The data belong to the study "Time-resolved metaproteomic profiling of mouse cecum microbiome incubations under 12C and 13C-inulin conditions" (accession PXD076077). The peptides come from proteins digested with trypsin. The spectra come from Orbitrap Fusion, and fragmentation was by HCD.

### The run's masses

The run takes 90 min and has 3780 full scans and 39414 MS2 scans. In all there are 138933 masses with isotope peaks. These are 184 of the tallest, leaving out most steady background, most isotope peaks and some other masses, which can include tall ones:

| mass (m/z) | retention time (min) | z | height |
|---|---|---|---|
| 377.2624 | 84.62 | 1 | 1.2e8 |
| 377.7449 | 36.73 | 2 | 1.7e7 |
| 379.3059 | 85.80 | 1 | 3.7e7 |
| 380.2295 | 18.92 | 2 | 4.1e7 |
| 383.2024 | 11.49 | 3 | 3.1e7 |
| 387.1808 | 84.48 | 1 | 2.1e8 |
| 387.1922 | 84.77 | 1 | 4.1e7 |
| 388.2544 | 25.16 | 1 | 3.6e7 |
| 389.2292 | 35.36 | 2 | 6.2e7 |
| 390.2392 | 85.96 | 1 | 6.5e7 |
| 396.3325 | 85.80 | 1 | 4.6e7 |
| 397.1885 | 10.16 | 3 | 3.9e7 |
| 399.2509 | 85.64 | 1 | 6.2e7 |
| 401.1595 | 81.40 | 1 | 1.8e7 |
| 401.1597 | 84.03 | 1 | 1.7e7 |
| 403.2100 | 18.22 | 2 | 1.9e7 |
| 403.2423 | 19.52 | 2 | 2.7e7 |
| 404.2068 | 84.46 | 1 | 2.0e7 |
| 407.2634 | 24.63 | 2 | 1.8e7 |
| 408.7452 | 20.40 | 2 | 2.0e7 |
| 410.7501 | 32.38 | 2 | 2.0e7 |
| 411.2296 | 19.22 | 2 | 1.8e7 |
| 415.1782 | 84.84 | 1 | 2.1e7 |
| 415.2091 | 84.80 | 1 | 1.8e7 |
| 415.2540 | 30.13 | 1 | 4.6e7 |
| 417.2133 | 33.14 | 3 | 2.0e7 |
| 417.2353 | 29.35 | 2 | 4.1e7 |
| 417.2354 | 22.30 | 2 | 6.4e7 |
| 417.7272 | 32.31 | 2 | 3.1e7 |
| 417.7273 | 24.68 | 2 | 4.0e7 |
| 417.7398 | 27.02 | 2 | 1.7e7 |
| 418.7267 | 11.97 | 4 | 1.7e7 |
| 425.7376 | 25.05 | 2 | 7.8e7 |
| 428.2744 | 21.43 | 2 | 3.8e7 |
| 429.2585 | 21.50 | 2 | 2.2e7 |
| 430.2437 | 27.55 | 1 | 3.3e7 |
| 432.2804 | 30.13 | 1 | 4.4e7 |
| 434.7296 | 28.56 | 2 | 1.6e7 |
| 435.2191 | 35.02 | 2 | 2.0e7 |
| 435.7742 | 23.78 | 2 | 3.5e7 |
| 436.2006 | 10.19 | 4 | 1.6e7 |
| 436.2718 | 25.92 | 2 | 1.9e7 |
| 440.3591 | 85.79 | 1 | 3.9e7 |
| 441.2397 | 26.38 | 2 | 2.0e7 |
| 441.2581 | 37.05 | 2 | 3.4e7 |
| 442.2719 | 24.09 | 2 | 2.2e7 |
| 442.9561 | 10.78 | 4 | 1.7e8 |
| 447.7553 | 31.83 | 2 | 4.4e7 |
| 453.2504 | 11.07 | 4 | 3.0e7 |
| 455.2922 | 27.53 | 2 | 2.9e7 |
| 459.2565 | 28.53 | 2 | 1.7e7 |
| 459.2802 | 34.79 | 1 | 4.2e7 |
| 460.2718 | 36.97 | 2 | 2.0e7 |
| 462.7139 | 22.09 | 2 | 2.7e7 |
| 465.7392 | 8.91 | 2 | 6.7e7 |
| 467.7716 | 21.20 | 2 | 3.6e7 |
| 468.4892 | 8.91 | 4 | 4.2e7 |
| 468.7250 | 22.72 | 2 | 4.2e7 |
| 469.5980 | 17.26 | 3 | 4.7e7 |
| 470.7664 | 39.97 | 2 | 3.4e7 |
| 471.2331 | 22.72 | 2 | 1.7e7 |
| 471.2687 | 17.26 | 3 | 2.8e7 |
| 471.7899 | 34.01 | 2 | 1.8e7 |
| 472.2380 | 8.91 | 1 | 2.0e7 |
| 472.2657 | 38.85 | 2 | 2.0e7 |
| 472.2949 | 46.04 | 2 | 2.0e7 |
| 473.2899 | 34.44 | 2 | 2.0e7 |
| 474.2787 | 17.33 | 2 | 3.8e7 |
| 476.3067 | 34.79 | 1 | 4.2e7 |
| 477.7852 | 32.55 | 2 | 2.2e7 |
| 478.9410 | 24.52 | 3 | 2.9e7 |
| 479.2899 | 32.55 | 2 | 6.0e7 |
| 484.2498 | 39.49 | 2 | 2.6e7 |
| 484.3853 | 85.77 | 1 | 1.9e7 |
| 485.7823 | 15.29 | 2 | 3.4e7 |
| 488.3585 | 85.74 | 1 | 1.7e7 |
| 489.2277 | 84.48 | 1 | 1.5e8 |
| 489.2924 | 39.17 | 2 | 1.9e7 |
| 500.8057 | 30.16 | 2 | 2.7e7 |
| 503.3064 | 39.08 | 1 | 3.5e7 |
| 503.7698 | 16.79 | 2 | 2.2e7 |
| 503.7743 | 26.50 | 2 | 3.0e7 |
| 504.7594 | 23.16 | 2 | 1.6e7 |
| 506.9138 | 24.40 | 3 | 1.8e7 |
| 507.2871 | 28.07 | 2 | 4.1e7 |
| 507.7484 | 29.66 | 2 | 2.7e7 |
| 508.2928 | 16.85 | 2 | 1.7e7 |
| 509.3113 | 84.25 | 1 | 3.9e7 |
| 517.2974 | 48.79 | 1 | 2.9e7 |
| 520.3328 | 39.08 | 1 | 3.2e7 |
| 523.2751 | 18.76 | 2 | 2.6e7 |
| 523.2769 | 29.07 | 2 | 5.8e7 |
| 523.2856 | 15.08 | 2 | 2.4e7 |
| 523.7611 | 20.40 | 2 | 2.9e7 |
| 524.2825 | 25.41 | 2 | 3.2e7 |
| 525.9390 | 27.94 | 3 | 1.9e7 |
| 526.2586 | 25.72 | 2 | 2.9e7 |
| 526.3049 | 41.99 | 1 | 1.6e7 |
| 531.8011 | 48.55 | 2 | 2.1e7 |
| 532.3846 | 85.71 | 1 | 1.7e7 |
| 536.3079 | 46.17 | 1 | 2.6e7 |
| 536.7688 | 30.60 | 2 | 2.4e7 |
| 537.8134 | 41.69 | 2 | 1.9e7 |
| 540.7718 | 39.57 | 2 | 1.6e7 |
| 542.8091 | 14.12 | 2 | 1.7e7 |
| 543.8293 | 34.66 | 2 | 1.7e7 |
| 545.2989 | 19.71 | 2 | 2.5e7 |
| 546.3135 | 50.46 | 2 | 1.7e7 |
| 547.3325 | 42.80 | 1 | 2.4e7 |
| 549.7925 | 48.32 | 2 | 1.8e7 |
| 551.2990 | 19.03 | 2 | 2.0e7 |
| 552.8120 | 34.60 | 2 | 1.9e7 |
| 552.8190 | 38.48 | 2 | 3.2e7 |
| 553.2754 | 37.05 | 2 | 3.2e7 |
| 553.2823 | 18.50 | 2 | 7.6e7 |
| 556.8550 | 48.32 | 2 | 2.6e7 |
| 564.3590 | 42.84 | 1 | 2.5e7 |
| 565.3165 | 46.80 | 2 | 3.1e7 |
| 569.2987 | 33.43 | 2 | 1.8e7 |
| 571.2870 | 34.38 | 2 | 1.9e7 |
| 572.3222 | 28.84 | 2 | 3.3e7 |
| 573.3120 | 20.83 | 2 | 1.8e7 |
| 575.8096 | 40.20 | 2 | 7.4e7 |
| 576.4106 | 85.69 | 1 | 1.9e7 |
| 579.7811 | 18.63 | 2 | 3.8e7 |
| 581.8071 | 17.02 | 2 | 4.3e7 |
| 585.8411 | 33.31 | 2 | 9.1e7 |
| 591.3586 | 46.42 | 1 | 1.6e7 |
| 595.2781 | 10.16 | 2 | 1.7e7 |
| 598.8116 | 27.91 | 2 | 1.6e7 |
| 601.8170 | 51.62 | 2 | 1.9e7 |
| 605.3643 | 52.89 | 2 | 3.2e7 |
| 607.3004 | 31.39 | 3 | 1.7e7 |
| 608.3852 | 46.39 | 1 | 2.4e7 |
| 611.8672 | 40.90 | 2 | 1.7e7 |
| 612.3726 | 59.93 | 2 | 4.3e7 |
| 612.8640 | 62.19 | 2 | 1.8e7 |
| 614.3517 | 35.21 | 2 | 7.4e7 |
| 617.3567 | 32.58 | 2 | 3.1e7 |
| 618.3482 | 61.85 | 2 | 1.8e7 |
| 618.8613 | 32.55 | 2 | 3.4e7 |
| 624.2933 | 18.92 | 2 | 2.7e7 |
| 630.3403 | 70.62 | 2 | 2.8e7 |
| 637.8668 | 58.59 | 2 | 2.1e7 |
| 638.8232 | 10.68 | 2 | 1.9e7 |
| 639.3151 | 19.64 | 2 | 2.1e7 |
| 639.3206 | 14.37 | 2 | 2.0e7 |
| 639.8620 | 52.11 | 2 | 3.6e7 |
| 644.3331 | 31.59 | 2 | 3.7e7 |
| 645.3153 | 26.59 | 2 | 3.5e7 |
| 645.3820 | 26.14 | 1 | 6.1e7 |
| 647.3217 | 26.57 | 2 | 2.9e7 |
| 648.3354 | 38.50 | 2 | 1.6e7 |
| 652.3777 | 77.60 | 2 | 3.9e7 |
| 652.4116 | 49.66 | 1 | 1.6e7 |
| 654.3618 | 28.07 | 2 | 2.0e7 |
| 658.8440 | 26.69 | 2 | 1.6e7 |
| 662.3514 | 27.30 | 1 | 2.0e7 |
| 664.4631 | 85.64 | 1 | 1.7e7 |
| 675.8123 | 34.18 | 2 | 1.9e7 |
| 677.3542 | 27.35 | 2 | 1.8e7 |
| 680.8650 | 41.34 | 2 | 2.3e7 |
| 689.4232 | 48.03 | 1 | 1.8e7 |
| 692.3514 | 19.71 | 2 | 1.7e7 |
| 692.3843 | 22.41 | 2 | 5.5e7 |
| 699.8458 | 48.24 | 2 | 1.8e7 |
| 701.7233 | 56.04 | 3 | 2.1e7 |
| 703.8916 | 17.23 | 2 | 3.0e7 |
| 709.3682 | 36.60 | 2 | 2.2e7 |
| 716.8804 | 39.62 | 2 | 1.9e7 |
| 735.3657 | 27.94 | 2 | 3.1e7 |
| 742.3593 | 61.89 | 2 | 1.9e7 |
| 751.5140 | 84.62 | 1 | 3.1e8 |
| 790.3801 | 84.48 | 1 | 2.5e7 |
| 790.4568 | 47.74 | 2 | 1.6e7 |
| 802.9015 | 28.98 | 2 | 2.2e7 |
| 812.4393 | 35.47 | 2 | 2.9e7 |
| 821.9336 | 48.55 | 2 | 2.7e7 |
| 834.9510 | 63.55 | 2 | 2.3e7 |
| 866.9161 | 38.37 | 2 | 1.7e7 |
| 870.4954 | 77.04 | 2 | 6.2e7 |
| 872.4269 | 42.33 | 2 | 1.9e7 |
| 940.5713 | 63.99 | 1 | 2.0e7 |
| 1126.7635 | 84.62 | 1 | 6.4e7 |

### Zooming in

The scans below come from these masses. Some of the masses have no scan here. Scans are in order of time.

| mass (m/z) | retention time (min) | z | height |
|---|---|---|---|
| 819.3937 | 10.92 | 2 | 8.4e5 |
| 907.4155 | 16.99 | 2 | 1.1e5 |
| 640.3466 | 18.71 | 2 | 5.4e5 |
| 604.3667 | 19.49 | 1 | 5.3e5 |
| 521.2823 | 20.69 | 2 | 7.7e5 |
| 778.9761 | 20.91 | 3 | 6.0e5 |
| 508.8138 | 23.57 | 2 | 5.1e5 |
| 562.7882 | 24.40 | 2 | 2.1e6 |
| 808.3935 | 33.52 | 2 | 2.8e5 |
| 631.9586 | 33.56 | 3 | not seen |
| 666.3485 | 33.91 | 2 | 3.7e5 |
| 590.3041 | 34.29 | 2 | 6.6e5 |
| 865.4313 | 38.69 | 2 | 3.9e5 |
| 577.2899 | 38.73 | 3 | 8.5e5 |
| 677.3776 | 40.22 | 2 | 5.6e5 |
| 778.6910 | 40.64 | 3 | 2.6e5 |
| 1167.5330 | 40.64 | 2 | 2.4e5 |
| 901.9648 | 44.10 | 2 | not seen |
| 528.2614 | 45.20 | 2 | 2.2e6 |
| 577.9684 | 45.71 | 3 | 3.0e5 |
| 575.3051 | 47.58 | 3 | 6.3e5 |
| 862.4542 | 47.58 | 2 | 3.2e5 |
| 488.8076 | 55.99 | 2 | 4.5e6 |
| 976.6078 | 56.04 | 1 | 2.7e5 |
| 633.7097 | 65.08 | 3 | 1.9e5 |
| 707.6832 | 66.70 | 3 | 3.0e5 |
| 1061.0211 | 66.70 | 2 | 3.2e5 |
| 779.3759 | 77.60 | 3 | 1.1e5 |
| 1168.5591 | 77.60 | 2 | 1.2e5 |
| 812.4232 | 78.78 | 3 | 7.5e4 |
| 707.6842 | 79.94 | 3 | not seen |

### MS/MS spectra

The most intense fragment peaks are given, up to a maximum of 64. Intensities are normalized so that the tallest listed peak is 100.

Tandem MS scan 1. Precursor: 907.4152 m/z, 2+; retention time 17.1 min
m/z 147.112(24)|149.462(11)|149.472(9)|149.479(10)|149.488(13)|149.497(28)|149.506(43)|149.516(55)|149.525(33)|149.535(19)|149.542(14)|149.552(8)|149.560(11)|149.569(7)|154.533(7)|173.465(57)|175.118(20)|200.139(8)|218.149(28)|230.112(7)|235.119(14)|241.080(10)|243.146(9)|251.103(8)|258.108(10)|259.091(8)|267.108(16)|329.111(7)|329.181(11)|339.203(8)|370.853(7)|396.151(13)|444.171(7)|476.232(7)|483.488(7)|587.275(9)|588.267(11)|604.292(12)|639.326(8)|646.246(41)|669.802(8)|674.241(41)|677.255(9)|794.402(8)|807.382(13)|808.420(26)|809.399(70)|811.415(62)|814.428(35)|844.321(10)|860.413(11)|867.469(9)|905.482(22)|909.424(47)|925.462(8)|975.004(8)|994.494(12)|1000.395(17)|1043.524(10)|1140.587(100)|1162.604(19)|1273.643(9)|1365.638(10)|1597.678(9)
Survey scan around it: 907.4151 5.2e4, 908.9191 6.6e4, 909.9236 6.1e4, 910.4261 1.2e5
Marked peaks: 147.112 (y1), 200.139 (y2-H2O), 218.149 (y2), 251.103 (a2), 329.181 (y3-H2O), 339.203 (internal QPI), 396.151 (internal EEH), 476.232 (y4), 604.292 (y5), 639.326 (y11^2), 646.246 (a5), 669.802 (b11^2), 674.241 (b5), 814.428 (y7), 925.462 (y8-NH3), 1000.395 (b8), 1140.587 (y10)
Interpretation: YDEEHPTQPIQEEAK, very strong, 99%

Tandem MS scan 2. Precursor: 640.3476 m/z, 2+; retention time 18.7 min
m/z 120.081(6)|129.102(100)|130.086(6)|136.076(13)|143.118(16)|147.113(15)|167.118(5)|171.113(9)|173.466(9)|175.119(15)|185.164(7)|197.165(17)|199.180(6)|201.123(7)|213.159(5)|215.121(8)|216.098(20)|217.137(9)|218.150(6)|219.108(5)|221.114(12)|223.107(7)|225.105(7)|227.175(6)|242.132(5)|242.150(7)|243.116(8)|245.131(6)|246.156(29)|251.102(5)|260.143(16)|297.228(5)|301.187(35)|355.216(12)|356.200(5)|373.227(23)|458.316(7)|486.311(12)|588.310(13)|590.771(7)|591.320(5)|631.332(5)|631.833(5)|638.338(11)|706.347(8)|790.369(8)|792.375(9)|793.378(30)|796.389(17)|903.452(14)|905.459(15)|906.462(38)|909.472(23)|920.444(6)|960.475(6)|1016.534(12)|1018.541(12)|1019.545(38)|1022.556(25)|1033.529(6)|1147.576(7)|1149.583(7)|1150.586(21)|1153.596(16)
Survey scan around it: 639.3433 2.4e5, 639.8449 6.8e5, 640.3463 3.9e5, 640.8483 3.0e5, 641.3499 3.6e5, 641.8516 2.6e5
Marked peaks: 120.081 (imm F), 129.102 (y1-H2O), 130.086 (y1-NH3), 147.113 (y1), 242.132 (b2-H2O), 243.116 (b2-NH3), 260.143 (b2), 355.216 (b3-H2O), 356.200 (b3-NH3), 373.227 (b3), 458.316 (a4), 486.311 (b4), 631.332 (prec-NH3^2), 631.833 (prec-NH3^2 isotope), 793.378 (y8), 906.462 (y9), 1018.541 (b10), 1019.545 (y10)
Interpretation: MKIIGFSGSPNK with an M+1 precursor, moderate, 80%

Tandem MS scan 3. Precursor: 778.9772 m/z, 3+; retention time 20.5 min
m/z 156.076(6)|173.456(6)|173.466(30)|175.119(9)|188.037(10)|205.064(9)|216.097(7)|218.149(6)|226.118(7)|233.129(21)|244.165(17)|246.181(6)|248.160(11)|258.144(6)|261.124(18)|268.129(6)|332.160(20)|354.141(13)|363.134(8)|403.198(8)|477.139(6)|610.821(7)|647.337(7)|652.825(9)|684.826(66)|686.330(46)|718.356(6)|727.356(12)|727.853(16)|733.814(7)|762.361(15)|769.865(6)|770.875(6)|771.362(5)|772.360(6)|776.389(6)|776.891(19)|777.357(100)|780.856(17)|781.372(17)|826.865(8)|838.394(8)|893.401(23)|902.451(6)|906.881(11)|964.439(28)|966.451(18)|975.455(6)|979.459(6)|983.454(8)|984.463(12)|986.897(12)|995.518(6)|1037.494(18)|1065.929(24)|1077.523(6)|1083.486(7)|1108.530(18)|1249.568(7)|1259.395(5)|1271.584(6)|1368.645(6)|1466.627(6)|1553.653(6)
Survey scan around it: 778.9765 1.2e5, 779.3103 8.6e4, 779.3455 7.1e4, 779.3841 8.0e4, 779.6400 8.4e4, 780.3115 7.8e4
Marked peaks: 205.064 (b2), 363.134 (b4), 647.337 (y5), 733.814 (y13^2), 762.361 (y6), 826.865 (y15^2), 893.401 (y7), 906.881 (y16^2), 964.439 (y8), 986.897 (y17^2), 1065.929 (y19^2), 1077.523 (y9), 1249.568 (y11), 1466.627 (y13), 1553.653 (y14)
Interpretation: GM[Oxidation]GTC[Carbamidomethyl]C[Carbamidomethyl]VSGC[Carbamidomethyl]GDIAMDEENKK, very strong, 99%
Looks chimeric with: STPYAAQM[Oxidation]AAETATK [z=2] - 248.160 (y2), 838.394 (y8), 966.451 (y9), 1037.494 (y10), 1108.530 (y11), 1271.584 (y12), 1368.645 (y13)

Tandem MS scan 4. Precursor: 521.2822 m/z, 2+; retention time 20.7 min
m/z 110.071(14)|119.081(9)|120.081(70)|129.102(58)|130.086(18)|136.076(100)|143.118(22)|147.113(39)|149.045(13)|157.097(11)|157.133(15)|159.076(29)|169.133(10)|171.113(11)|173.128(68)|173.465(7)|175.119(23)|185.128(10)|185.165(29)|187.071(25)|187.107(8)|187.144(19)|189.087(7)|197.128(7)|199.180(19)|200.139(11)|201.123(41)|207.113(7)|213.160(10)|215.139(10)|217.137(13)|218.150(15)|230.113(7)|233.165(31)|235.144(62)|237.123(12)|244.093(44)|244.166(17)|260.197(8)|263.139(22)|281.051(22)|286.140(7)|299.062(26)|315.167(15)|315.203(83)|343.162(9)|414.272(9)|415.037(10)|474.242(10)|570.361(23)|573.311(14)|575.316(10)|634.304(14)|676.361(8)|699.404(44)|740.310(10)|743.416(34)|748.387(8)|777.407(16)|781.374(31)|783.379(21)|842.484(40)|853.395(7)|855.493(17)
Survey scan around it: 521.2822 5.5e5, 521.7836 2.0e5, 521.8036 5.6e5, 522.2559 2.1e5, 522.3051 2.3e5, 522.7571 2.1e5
Marked peaks: 129.102 (y1-H2O), 130.086 (y1-NH3), 147.113 (y1), 159.076 (a2), 187.071 (b2), 200.139 (y2-H2O), 201.123 (y2-NH3), 218.150 (y2), 244.093 (b3), 286.140 (internal GVE), 315.167 (a4), 315.203 (y3), 343.162 (b4), 414.272 (y4), 570.361 (y6), 699.404 (y7), 855.493 (y9)
Interpretation: DAGVEGVVPAK, very strong, 99%

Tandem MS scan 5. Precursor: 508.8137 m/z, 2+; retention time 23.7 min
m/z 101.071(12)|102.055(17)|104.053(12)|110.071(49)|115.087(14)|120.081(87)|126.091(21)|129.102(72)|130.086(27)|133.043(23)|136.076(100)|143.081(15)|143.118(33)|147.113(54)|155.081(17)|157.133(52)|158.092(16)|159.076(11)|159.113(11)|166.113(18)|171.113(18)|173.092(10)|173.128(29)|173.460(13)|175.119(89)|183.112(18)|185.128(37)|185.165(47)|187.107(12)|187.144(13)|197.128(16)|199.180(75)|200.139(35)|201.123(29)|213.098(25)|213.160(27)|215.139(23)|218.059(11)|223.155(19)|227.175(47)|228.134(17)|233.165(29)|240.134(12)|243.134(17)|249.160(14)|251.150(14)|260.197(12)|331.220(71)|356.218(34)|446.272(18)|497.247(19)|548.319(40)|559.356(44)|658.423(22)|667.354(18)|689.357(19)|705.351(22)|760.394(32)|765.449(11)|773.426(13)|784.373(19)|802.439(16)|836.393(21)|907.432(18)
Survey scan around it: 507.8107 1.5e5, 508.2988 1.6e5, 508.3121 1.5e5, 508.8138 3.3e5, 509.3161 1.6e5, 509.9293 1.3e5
Marked peaks: nothing assigned
Interpretation: unidentified

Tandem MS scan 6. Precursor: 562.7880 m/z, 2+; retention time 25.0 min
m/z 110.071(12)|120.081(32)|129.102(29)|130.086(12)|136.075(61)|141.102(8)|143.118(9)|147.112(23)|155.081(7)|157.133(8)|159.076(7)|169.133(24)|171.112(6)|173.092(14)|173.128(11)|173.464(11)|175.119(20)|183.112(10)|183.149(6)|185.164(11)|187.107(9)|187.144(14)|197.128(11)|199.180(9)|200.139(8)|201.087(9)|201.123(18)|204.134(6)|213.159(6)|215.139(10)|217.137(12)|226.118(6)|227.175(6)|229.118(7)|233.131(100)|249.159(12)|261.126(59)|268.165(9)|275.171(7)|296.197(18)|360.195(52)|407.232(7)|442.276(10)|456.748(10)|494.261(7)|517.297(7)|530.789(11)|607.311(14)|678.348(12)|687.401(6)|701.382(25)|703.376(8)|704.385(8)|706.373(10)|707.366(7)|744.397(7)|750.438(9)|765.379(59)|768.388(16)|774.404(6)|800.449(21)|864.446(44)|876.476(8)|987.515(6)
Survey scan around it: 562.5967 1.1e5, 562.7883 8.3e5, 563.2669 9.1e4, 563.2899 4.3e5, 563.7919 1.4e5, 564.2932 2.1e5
Marked peaks: 129.102 (y1-H2O), 130.086 (y1-NH3), 147.112 (y1), 197.128 (b2-CH4SO), 233.131 (a2), 261.126 (b2), 296.197 (b3-CH4SO), 360.195 (b3), 407.232 (y3), 530.789 (prec-CH4SO^2), 607.311 (y5), 678.348 (y6), 701.382 (y7-CH4SO), 765.379 (y7), 800.449 (y8-CH4SO), 864.446 (y8)
Interpretation: M[Oxidation]LVSAAEM[Oxidation]LK, very strong, 99%

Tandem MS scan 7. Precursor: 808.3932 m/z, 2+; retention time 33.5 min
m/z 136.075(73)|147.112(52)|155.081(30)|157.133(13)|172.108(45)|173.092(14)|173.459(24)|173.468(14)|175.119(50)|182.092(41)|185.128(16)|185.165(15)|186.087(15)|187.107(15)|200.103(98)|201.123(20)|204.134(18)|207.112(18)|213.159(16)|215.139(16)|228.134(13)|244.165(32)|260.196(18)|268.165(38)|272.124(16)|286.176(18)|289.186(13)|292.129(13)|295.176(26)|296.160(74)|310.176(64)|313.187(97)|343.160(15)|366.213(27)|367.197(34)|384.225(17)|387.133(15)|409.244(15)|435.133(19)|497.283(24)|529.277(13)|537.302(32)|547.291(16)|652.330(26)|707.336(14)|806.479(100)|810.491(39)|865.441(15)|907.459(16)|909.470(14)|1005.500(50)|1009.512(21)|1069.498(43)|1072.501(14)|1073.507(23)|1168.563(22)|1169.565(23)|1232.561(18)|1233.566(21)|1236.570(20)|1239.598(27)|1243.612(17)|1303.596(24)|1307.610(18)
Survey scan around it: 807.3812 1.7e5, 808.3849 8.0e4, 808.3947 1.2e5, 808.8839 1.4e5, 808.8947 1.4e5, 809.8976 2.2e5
Marked peaks: 136.075 (imm Y), 147.112 (y1), 157.133 (internal AI-CO), 172.108 (a2), 182.092 (b2-H2O), 185.128 (internal AI), 200.103 (b2), 228.134 (internal QV), 292.129 (internal AYG), 295.176 (b3-H2O), 296.160 (b3-NH3), 310.176 (y2), 313.187 (b3), 343.160 (internal VDQ), 366.213 (b4-H2O), 367.197 (b4-NH3), 384.225 (b4), 409.244 (y3), 529.277 (b5-H2O), 537.302 (y4), 547.291 (b5), 652.330 (y5), 865.441 (y7), 1005.500 (y9-CH4SO), 1069.498 (y9), 1168.563 (y10-CH4SO), 1169.565 (y10-CH4SO isotope), 1232.561 (y10), 1233.566 (y10 isotope), 1239.598 (y11-CH4SO), 1303.596 (y11)
Interpretation: QAIAYGM[Oxidation]NVDQVYK, very strong, 99%

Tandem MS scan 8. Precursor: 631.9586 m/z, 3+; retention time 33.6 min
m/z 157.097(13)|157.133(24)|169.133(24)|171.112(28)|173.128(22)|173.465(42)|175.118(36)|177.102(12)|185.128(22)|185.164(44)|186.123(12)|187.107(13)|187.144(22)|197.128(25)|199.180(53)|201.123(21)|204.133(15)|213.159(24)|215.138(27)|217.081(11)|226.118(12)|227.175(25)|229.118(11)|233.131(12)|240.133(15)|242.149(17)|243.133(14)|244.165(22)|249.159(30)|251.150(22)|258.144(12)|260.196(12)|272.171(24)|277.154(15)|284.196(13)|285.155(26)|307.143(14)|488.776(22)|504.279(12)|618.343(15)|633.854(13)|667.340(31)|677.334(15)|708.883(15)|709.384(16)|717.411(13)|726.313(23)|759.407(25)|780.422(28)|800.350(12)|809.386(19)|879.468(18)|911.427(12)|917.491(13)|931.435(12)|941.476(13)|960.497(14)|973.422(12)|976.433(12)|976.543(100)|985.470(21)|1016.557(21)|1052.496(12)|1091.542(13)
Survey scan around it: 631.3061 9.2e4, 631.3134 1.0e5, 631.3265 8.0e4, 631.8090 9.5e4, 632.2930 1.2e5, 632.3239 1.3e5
Marked peaks: 175.118 (y1), 199.180 (a2), 227.175 (b2), 726.313 (y12^2)
Interpretation: ILDTPGHQDFSEDTYR, very weak, 15% or LLDTPGHQDFSEDTYR, very weak, 15%
The I/L forms fit the peaks equally well.

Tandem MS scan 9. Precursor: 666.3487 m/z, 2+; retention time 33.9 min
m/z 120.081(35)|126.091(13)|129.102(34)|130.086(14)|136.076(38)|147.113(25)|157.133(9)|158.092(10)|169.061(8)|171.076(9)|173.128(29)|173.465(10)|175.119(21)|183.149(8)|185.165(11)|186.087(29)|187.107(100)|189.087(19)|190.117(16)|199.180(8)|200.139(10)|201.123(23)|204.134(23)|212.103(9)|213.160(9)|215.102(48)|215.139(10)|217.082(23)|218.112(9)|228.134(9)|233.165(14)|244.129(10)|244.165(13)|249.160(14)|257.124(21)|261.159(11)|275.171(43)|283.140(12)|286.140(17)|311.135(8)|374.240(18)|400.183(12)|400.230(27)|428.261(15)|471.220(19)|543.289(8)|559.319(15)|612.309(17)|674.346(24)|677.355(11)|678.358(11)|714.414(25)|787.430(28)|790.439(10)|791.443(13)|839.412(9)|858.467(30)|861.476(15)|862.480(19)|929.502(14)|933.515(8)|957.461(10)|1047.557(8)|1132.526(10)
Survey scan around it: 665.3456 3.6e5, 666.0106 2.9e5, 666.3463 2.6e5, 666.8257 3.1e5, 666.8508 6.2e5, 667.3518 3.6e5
Marked peaks: 129.102 (y1-H2O), 130.086 (y1-NH3), 147.113 (y1), 187.107 (a2), 204.134 (y2), 215.102 (b2), 228.134 (internal VAG), 257.124 (internal ANA), 275.171 (y3), 286.140 (b3), 374.240 (y4), 400.183 (b4), 471.220 (b5), 559.319 (y6), 674.346 (y7), 787.430 (y8), 858.467 (y9), 929.502 (y10)
Interpretation: DVANAAIDNAVAGK with an M+3 precursor, very strong, 99%

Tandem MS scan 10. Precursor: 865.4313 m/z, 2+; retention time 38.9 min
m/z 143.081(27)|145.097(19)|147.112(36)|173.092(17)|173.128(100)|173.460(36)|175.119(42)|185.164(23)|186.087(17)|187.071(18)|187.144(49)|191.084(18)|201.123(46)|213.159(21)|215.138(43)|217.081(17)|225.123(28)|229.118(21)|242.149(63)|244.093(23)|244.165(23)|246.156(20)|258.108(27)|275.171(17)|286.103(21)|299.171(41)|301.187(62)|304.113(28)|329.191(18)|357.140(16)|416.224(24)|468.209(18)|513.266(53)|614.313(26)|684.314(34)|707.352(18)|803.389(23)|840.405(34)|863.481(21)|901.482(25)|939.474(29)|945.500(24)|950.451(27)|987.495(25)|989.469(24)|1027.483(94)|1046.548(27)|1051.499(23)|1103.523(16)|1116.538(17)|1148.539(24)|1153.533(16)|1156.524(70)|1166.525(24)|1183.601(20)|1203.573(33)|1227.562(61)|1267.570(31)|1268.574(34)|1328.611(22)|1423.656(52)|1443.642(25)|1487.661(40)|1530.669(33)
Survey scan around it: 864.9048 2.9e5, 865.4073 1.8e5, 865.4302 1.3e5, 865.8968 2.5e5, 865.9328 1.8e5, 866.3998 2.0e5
Marked peaks: 143.081 (b2), 147.112 (y1), 244.165 (y2), 301.187 (y3), 513.266 (y5), 614.313 (y6), 684.314 (b6), 945.500 (y9), 1046.548 (y10), 1116.538 (b10), 1183.601 (y11)
Interpretation: AAQFEHTFAITPDGPK, very strong, 99%

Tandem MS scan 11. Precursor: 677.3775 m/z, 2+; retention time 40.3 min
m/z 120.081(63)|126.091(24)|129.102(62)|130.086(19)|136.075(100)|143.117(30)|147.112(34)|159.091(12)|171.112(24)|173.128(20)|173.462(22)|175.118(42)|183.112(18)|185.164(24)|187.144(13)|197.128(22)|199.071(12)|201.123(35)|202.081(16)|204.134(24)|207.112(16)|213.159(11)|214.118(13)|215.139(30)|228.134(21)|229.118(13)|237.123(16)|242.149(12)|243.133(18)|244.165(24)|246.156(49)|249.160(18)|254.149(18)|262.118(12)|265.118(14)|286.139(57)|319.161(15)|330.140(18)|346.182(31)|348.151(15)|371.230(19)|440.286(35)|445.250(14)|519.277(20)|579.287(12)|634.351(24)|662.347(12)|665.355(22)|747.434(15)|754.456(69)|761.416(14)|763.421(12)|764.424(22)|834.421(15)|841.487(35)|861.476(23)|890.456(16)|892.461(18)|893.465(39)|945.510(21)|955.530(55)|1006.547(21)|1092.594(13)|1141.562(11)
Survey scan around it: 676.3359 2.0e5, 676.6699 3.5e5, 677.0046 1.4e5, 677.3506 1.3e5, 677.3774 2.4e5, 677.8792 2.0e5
Marked peaks: 143.117 (a2), 171.112 (b2), 175.118 (y1), 214.118 (internal VGG), 286.139 (b3), 346.182 (y4), 445.250 (y5), 754.456 (y8), 841.487 (y9), 955.530 (y10)
Interpretation: IGDINSPVLVGGGR, very strong, 99%

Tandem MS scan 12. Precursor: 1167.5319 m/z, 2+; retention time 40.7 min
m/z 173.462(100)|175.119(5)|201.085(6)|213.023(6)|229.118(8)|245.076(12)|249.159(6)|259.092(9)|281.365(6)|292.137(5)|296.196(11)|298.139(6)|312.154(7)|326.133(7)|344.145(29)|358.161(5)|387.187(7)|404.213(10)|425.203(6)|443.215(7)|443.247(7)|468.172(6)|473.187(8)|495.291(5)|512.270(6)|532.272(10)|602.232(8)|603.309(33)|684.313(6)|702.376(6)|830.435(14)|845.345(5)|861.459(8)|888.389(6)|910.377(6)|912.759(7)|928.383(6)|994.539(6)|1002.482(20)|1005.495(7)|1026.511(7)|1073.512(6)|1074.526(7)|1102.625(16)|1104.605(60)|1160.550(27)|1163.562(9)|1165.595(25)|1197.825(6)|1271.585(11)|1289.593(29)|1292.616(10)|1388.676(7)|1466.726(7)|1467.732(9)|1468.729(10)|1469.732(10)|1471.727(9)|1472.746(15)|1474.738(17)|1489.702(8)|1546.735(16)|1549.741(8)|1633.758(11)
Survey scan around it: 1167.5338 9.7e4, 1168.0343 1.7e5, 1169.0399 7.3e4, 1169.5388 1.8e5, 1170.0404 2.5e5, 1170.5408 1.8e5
Marked peaks: 245.076 (b2), 326.133 (b3-H2O), 344.145 (b3), 358.161 (internal VEE), 387.187 (y3-NH3), 404.213 (y3), 425.203 (b4-H2O), 443.215 (b4), 532.272 (y4), 603.309 (y5), 702.376 (y6), 830.435 (y7), 845.345 (b8), 928.383 (b9-H2O), 1002.482 (y9), 1073.512 (y10), 1160.550 (y11), 1271.585 (y12-H2O), 1289.593 (y12), 1489.702 (y14), 1546.735 (y15), 1633.758 (y16)
Interpretation: EDVVEESGTVESAGDQVAQQEK, very strong, 99%

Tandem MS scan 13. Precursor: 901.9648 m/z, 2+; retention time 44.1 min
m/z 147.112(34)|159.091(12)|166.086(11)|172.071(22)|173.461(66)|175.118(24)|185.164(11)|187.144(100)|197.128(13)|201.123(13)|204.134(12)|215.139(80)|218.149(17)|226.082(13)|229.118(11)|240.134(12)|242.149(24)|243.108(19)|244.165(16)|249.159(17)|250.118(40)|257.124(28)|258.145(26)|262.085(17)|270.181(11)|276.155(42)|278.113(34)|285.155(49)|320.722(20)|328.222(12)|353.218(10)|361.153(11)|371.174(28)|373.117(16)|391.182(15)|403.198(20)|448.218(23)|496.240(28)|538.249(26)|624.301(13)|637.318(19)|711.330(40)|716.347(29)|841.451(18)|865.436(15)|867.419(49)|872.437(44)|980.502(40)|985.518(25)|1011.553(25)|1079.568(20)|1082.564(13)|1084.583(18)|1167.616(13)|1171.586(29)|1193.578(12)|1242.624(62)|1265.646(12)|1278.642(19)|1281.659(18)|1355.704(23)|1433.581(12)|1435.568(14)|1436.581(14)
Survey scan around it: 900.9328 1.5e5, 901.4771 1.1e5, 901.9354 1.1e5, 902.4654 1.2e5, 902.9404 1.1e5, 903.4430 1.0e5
Marked peaks: 147.112 (y1), 172.071 (b2), 285.155 (b3), 448.218 (b4), 841.451 (y8), 1011.553 (y10), 1171.586 (y11), 1242.624 (y12), 1355.704 (y13)
Interpretation: GNLYIAC[Carbamidomethyl]GISGATQHLK, very strong, 99%

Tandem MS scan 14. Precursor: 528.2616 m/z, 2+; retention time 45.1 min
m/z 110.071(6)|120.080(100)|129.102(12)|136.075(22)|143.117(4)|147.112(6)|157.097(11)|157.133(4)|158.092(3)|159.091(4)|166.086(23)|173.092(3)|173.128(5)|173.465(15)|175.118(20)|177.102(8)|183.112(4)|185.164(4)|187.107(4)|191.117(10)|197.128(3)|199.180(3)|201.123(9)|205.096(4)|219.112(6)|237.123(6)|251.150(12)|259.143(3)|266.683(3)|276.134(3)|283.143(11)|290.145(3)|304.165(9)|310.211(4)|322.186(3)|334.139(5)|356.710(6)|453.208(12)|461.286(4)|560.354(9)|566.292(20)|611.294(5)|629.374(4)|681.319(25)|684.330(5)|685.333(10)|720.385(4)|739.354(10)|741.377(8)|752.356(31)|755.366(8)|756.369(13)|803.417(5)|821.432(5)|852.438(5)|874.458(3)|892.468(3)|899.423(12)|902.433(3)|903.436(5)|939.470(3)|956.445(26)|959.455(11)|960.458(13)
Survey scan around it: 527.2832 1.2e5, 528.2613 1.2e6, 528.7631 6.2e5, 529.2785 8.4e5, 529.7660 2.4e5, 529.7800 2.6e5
Marked peaks: 120.080 (imm F), 129.102 (a2), 136.075 (imm Y), 157.097 (b2), 158.092 (y1-NH3), 175.118 (y1), 177.102 (internal GF-CO), 191.117 (internal FA-CO), 205.096 (internal GF), 219.112 (internal FA), 276.134 (internal GFA), 290.145 (y2), 304.165 (b3), 334.139 (internal FAD), 453.208 (y3), 566.292 (y4), 681.319 (y5), 752.356 (y6), 899.423 (y7), 956.445 (y8)
Interpretation: VGFADLYDR, very strong, 99%

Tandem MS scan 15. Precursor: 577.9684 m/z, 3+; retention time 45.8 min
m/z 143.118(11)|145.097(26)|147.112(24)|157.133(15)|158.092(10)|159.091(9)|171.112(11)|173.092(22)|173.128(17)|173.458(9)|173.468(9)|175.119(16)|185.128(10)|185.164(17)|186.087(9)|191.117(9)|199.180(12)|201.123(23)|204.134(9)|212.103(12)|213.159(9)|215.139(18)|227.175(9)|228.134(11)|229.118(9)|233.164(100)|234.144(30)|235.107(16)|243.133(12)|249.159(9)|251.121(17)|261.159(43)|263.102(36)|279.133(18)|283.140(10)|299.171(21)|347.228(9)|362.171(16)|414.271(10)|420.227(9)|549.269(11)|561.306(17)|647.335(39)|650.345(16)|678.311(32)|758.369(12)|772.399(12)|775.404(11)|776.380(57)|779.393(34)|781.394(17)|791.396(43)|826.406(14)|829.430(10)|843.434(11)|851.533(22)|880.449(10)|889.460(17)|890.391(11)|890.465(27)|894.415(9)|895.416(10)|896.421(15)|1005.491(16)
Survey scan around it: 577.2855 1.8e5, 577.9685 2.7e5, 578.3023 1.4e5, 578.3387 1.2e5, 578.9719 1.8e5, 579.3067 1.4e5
Marked peaks: 147.112 (y1), 233.164 (a2), 234.144 (y2), 261.159 (b2), 283.140 (internal PNA), 299.171 (internal NAL), 561.306 (b5), 647.335 (y6), 758.369 (y7-H2O), 772.399 (b7), 776.380 (y7), 826.406 (b8-NH3), 843.434 (b8), 889.460 (y8)
Interpretation: LFVNSPNALEGNE[Methyl]VSK, weak, 60%

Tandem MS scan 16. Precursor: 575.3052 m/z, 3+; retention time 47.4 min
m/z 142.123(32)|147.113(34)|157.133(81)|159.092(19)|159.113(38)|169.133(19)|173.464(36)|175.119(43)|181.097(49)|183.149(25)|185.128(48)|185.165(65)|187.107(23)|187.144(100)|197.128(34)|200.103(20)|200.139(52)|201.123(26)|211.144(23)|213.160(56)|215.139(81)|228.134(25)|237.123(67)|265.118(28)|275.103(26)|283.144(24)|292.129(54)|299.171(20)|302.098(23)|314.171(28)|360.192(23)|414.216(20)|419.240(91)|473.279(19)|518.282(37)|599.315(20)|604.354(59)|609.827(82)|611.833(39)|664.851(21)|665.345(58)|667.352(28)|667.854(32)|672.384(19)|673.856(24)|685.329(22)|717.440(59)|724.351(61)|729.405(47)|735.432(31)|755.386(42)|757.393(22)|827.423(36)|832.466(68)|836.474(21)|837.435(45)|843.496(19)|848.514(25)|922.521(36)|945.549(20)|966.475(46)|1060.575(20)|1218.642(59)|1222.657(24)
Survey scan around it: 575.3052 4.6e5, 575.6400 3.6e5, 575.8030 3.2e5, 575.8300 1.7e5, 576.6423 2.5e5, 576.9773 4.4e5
Marked peaks: 175.119 (y1), 187.144 (a2), 197.128 (b2-H2O), 215.139 (b2), 360.192 (b3-H2O), 419.240 (y3), 473.279 (y8^2), 604.354 (y5), 609.827 (y11^2), 664.851 (y12-H2O^2), 665.345 (y12-NH3^2), 673.856 (y12^2), 717.440 (y6), 755.386 (y13^2), 832.466 (y7), 945.549 (y8), 1060.575 (y9), 1218.642 (y11)
Interpretation: ITYQGTDIDLGKPFR, very strong, 99%

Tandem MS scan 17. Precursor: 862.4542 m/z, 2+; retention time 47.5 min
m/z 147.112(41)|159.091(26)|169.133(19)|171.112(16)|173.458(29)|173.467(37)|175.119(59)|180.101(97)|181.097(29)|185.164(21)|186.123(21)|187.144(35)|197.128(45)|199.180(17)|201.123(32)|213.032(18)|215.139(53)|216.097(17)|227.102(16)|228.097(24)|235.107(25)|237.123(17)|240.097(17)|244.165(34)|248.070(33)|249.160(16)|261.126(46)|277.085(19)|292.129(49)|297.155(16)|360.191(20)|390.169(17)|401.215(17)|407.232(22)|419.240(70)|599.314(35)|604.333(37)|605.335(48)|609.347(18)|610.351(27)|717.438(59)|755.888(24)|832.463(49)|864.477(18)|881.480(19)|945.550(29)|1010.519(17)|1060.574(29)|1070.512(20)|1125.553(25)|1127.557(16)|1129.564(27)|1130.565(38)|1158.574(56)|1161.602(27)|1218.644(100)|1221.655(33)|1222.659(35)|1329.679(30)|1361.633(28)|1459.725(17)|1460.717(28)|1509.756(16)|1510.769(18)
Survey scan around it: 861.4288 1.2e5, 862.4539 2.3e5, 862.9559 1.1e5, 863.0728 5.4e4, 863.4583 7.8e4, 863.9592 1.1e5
The same neutral mass as scan 16, at another charge and at about the same time. The peaks in common include scan 16's b2, y1, y3, y6, y7, y8, y9 and y11.
Marked peaks: 175.119 (y1), 187.144 (a2), 197.128 (b2-H2O), 215.139 (b2), 360.191 (b3-H2O), 419.240 (y3), 717.438 (y6), 832.463 (y7), 945.550 (y8), 1060.574 (y9), 1218.644 (y11), 1329.679 (y12-NH3), 1509.756 (y13), 1510.769 (y13 isotope)
Interpretation: ITYQGTDIDLGKPFR, very strong, 99%

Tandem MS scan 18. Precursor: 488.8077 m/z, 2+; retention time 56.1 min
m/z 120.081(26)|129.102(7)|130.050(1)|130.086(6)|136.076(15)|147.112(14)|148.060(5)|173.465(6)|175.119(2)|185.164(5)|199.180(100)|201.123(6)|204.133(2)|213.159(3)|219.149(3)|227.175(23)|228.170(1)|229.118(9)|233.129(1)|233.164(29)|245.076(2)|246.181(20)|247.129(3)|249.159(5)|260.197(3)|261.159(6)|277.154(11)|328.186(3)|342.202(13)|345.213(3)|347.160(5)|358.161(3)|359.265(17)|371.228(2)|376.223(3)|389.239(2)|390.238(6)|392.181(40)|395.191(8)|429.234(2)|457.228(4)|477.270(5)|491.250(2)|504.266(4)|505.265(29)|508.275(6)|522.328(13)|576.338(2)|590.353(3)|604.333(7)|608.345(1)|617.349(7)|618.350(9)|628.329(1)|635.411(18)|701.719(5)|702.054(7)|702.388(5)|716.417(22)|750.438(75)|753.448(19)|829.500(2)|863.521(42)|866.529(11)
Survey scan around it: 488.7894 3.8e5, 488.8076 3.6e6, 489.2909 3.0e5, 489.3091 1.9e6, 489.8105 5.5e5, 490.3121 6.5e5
Marked peaks: 129.102 (y1-H2O), 130.086 (y1-NH3), 136.076 (imm Y), 147.112 (y1), 185.164 (internal LV-CO), 199.180 (a2), 201.123 (internal LD-CO), 213.159 (internal LV), 227.175 (b2), 228.170 (y2-H2O), 229.118 (internal LD), 246.181 (y2), 249.159 (internal LY-CO), 277.154 (internal LY), 342.202 (b3), 359.265 (y3), 376.223 (internal YLV), 390.238 (internal LYL), 392.181 (internal DLY), 505.265 (internal LDLY), 522.328 (y4), 590.353 (a5), 618.350 (b5), 635.411 (y5), 750.438 (y6), 863.521 (y7)
Interpretation: ILDLYLVK, very strong, 99%

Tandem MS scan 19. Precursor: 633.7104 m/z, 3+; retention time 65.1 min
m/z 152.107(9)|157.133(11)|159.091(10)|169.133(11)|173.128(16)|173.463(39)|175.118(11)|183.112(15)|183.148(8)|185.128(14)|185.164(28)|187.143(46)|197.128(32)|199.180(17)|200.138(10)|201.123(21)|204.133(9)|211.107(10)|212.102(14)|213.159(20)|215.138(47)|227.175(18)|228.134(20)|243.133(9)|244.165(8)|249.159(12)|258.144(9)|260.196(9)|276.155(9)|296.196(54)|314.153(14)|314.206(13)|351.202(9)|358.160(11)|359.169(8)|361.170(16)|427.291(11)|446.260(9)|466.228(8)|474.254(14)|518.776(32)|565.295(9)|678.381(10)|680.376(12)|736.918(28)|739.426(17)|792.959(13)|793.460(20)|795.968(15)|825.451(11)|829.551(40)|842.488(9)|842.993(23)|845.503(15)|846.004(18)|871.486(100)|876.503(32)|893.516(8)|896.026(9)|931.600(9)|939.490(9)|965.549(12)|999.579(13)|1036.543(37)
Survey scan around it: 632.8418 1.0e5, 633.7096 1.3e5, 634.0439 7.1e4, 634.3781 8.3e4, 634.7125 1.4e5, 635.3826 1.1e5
Marked peaks: nothing assigned
Interpretation: unknown
A peptide near this m/z would explain some peaks: LNPNFLVDFGK [z=2] - 204.133 (y2), 228.134 (b2), 351.202 (y3), 466.228 (y4), 565.295 (y5), 678.381 (y6), 825.451 (y7), 939.490 (y8), 1036.543 (y9)

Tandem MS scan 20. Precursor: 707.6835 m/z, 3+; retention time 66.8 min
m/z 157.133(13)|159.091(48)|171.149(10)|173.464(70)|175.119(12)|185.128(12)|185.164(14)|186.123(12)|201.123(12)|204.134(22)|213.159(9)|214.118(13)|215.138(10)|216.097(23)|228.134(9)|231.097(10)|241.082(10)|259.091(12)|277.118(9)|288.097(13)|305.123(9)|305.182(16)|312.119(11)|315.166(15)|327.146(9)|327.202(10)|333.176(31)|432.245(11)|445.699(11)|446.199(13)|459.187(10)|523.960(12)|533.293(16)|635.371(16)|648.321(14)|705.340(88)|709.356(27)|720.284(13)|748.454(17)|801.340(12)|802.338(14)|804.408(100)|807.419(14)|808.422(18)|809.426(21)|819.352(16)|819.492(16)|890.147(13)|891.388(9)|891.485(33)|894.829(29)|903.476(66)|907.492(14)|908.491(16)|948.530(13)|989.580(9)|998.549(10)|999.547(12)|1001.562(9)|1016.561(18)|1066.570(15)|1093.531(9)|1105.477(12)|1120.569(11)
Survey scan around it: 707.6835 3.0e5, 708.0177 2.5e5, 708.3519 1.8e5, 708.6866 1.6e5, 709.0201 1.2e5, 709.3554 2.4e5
Marked peaks: 185.164 (internal LV-CO), 186.123 (y2-H2O), 201.123 (internal TV), 204.134 (y2), 213.159 (internal LV), 214.118 (internal NV), 216.097 (internal SQ), 231.097 (a2), 241.082 (b2-H2O), 259.091 (b2), 277.118 (internal FE), 312.119 (b3-H2O), 315.166 (y3-H2O), 333.176 (y3), 432.245 (y4), 459.187 (b4-H2O), 533.293 (y5), 648.321 (y6), 705.340 (y7), 720.284 (b6), 801.340 (b7-H2O), 804.408 (y8), 819.352 (b7), 903.476 (y9), 998.549 (y10-H2O), 999.547 (y10-H2O isotope), 1016.561 (y10), 1105.477 (b10)
Interpretation: EEAFENVASQLVVGDTVEGK, very strong, 99%

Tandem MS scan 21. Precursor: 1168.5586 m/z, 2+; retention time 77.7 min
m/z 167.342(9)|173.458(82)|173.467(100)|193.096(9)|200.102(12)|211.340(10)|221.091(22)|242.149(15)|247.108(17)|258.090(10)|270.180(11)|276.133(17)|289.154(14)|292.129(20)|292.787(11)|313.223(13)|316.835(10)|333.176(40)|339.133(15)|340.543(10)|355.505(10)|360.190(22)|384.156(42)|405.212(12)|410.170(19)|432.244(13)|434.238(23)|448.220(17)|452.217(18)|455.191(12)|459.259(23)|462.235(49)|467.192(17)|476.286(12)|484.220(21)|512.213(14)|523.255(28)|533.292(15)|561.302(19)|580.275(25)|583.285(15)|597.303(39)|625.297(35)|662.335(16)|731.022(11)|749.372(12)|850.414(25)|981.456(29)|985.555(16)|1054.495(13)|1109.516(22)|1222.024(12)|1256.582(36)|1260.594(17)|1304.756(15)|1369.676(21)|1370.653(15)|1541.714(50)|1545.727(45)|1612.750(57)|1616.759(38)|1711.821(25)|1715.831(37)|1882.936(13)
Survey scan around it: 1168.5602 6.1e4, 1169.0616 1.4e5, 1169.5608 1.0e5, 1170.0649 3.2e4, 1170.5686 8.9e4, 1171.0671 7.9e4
Marked peaks: 193.096 (a2), 221.091 (b2), 242.149 (internal AGL), 270.180 (internal GLV), 292.129 (internal GYA), 333.176 (y3), 384.156 (b3), 405.212 (internal YAGL), 432.244 (y4), 455.191 (b4), 484.220 (a5), 512.213 (b5), 533.292 (y5), 597.303 (a6), 625.297 (b6), 662.335 (y6), 749.372 (y7), 850.414 (y8), 981.456 (y9), 1109.516 (y10), 1256.582 (y11), 1369.676 (y12), 1541.714 (y14), 1612.750 (y15), 1711.821 (y16)
Interpretation: YGYAGLVAGDIFQMTSETVADK, very strong, 99%

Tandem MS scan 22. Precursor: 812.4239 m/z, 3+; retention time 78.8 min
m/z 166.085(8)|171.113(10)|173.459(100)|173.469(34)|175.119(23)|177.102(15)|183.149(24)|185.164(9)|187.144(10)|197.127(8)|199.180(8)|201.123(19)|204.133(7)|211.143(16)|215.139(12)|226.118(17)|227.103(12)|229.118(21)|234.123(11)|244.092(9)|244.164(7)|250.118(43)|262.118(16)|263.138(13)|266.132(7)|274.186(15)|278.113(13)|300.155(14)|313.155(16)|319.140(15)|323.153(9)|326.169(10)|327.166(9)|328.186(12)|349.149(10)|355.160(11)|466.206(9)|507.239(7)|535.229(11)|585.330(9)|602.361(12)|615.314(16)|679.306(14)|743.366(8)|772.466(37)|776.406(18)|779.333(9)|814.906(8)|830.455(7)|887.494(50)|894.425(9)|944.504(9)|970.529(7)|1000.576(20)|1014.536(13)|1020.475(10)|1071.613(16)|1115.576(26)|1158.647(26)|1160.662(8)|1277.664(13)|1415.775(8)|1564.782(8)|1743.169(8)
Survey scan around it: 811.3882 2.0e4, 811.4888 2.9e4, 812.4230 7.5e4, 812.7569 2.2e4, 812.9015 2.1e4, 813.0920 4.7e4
Marked peaks: 175.119 (y1), 250.118 (a2), 274.186 (y2), 278.113 (b2), 300.155 (internal AID), 355.160 (internal PQE), 585.330 (y5-NH3), 602.361 (y5), 615.314 (internal PQEFI), 743.366 (internal PQEFIQ), 772.466 (y7), 779.333 (b6), 887.494 (y8), 1000.576 (y9), 1020.475 (b8), 1071.613 (y10), 1158.647 (y11), 1415.775 (y14)
Interpretation: NYPQEFIQTGVSAIDGLNTLVR, very strong, 99%

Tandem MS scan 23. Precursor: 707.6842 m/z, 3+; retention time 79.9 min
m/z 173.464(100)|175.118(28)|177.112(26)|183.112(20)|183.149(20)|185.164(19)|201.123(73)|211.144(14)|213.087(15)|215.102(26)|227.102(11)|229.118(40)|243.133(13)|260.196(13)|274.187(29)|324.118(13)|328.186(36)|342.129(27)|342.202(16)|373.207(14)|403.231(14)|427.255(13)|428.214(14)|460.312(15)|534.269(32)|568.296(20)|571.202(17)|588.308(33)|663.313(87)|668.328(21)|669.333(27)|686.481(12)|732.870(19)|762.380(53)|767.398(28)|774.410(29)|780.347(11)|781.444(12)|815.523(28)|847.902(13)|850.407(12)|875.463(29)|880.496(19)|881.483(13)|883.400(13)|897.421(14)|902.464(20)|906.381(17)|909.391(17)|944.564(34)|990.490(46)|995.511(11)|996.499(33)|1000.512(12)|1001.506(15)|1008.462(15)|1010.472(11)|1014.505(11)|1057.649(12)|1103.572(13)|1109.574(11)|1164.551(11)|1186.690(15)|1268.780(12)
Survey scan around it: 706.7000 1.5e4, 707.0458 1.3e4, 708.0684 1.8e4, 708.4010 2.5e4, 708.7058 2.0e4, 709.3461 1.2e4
Marked peaks: 175.118 (y1), 215.102 (b2), 274.187 (y2), 324.118 (internal DPE-H2O), 328.186 (b3), 342.129 (internal DPE), 342.202 (internal LVE), 403.231 (y3), 427.255 (b4), 534.269 (y4), 663.313 (y5), 732.870 (y12^2), 762.380 (y6), 847.902 (y14^2), 875.463 (y7), 883.400 (b8), 996.499 (b9), 1109.574 (b10)
Interpretation: VDLVDDPELIDLVEMEVR and a sodium ion in place of a proton (+21.982 Da), position not fixed by the fragments, strong, 90%

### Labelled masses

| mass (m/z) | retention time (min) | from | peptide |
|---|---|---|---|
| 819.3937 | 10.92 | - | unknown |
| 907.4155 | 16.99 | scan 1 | YDEEHPTQPIQEEAK |
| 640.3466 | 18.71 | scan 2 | MKIIGFSGSPNK with an M+1 precursor (uncertain) |
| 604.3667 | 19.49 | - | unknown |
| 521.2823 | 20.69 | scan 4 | DAGVEGVVPAK |
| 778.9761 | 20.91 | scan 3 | GM[Oxidation]GTC[Carbamidomethyl]C[Carbamidomethyl]VSGC[Carbamidomethyl]GDIAMDEENKK |
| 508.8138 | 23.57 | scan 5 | unknown |
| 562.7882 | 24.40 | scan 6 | M[Oxidation]LVSAAEM[Oxidation]LK |
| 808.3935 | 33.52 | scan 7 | QAIAYGM[Oxidation]NVDQVYK |
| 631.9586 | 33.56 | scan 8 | ILDTPGHQDFSEDTYR (only a guess) |
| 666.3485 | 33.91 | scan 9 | DVANAAIDNAVAGK with an M+3 precursor |
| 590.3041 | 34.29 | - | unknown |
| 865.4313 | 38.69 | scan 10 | AAQFEHTFAITPDGPK |
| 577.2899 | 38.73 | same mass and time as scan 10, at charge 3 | AAQFEHTFAITPDGPK |
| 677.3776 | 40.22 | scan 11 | IGDINSPVLVGGGR |
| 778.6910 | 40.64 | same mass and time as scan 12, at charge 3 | EDVVEESGTVESAGDQVAQQEK |
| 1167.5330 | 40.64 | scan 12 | EDVVEESGTVESAGDQVAQQEK |
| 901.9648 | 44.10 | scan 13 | GNLYIAC[Carbamidomethyl]GISGATQHLK |
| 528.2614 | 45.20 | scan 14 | VGFADLYDR |
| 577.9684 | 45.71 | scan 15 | LFVNSPNALEGNE[Methyl]VSK (uncertain) |
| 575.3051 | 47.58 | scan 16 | ITYQGTDIDLGKPFR |
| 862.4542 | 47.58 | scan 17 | ITYQGTDIDLGKPFR |
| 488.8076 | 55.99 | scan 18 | ILDLYLVK |
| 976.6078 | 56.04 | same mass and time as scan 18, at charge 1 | ILDLYLVK |
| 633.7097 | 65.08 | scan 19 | unknown |
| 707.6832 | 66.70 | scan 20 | EEAFENVASQLVVGDTVEGK |
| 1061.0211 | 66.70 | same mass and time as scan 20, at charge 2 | EEAFENVASQLVVGDTVEGK |
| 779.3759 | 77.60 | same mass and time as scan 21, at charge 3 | YGYAGLVAGDIFQMTSETVADK |
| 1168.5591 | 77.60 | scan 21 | YGYAGLVAGDIFQMTSETVADK |
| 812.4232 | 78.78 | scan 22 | NYPQEFIQTGVSAIDGLNTLVR |
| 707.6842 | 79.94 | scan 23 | VDLVDDPELIDLVEMEVR, carrying a sodium ion in place of a proton (+21.982 Da) at an undetermined site |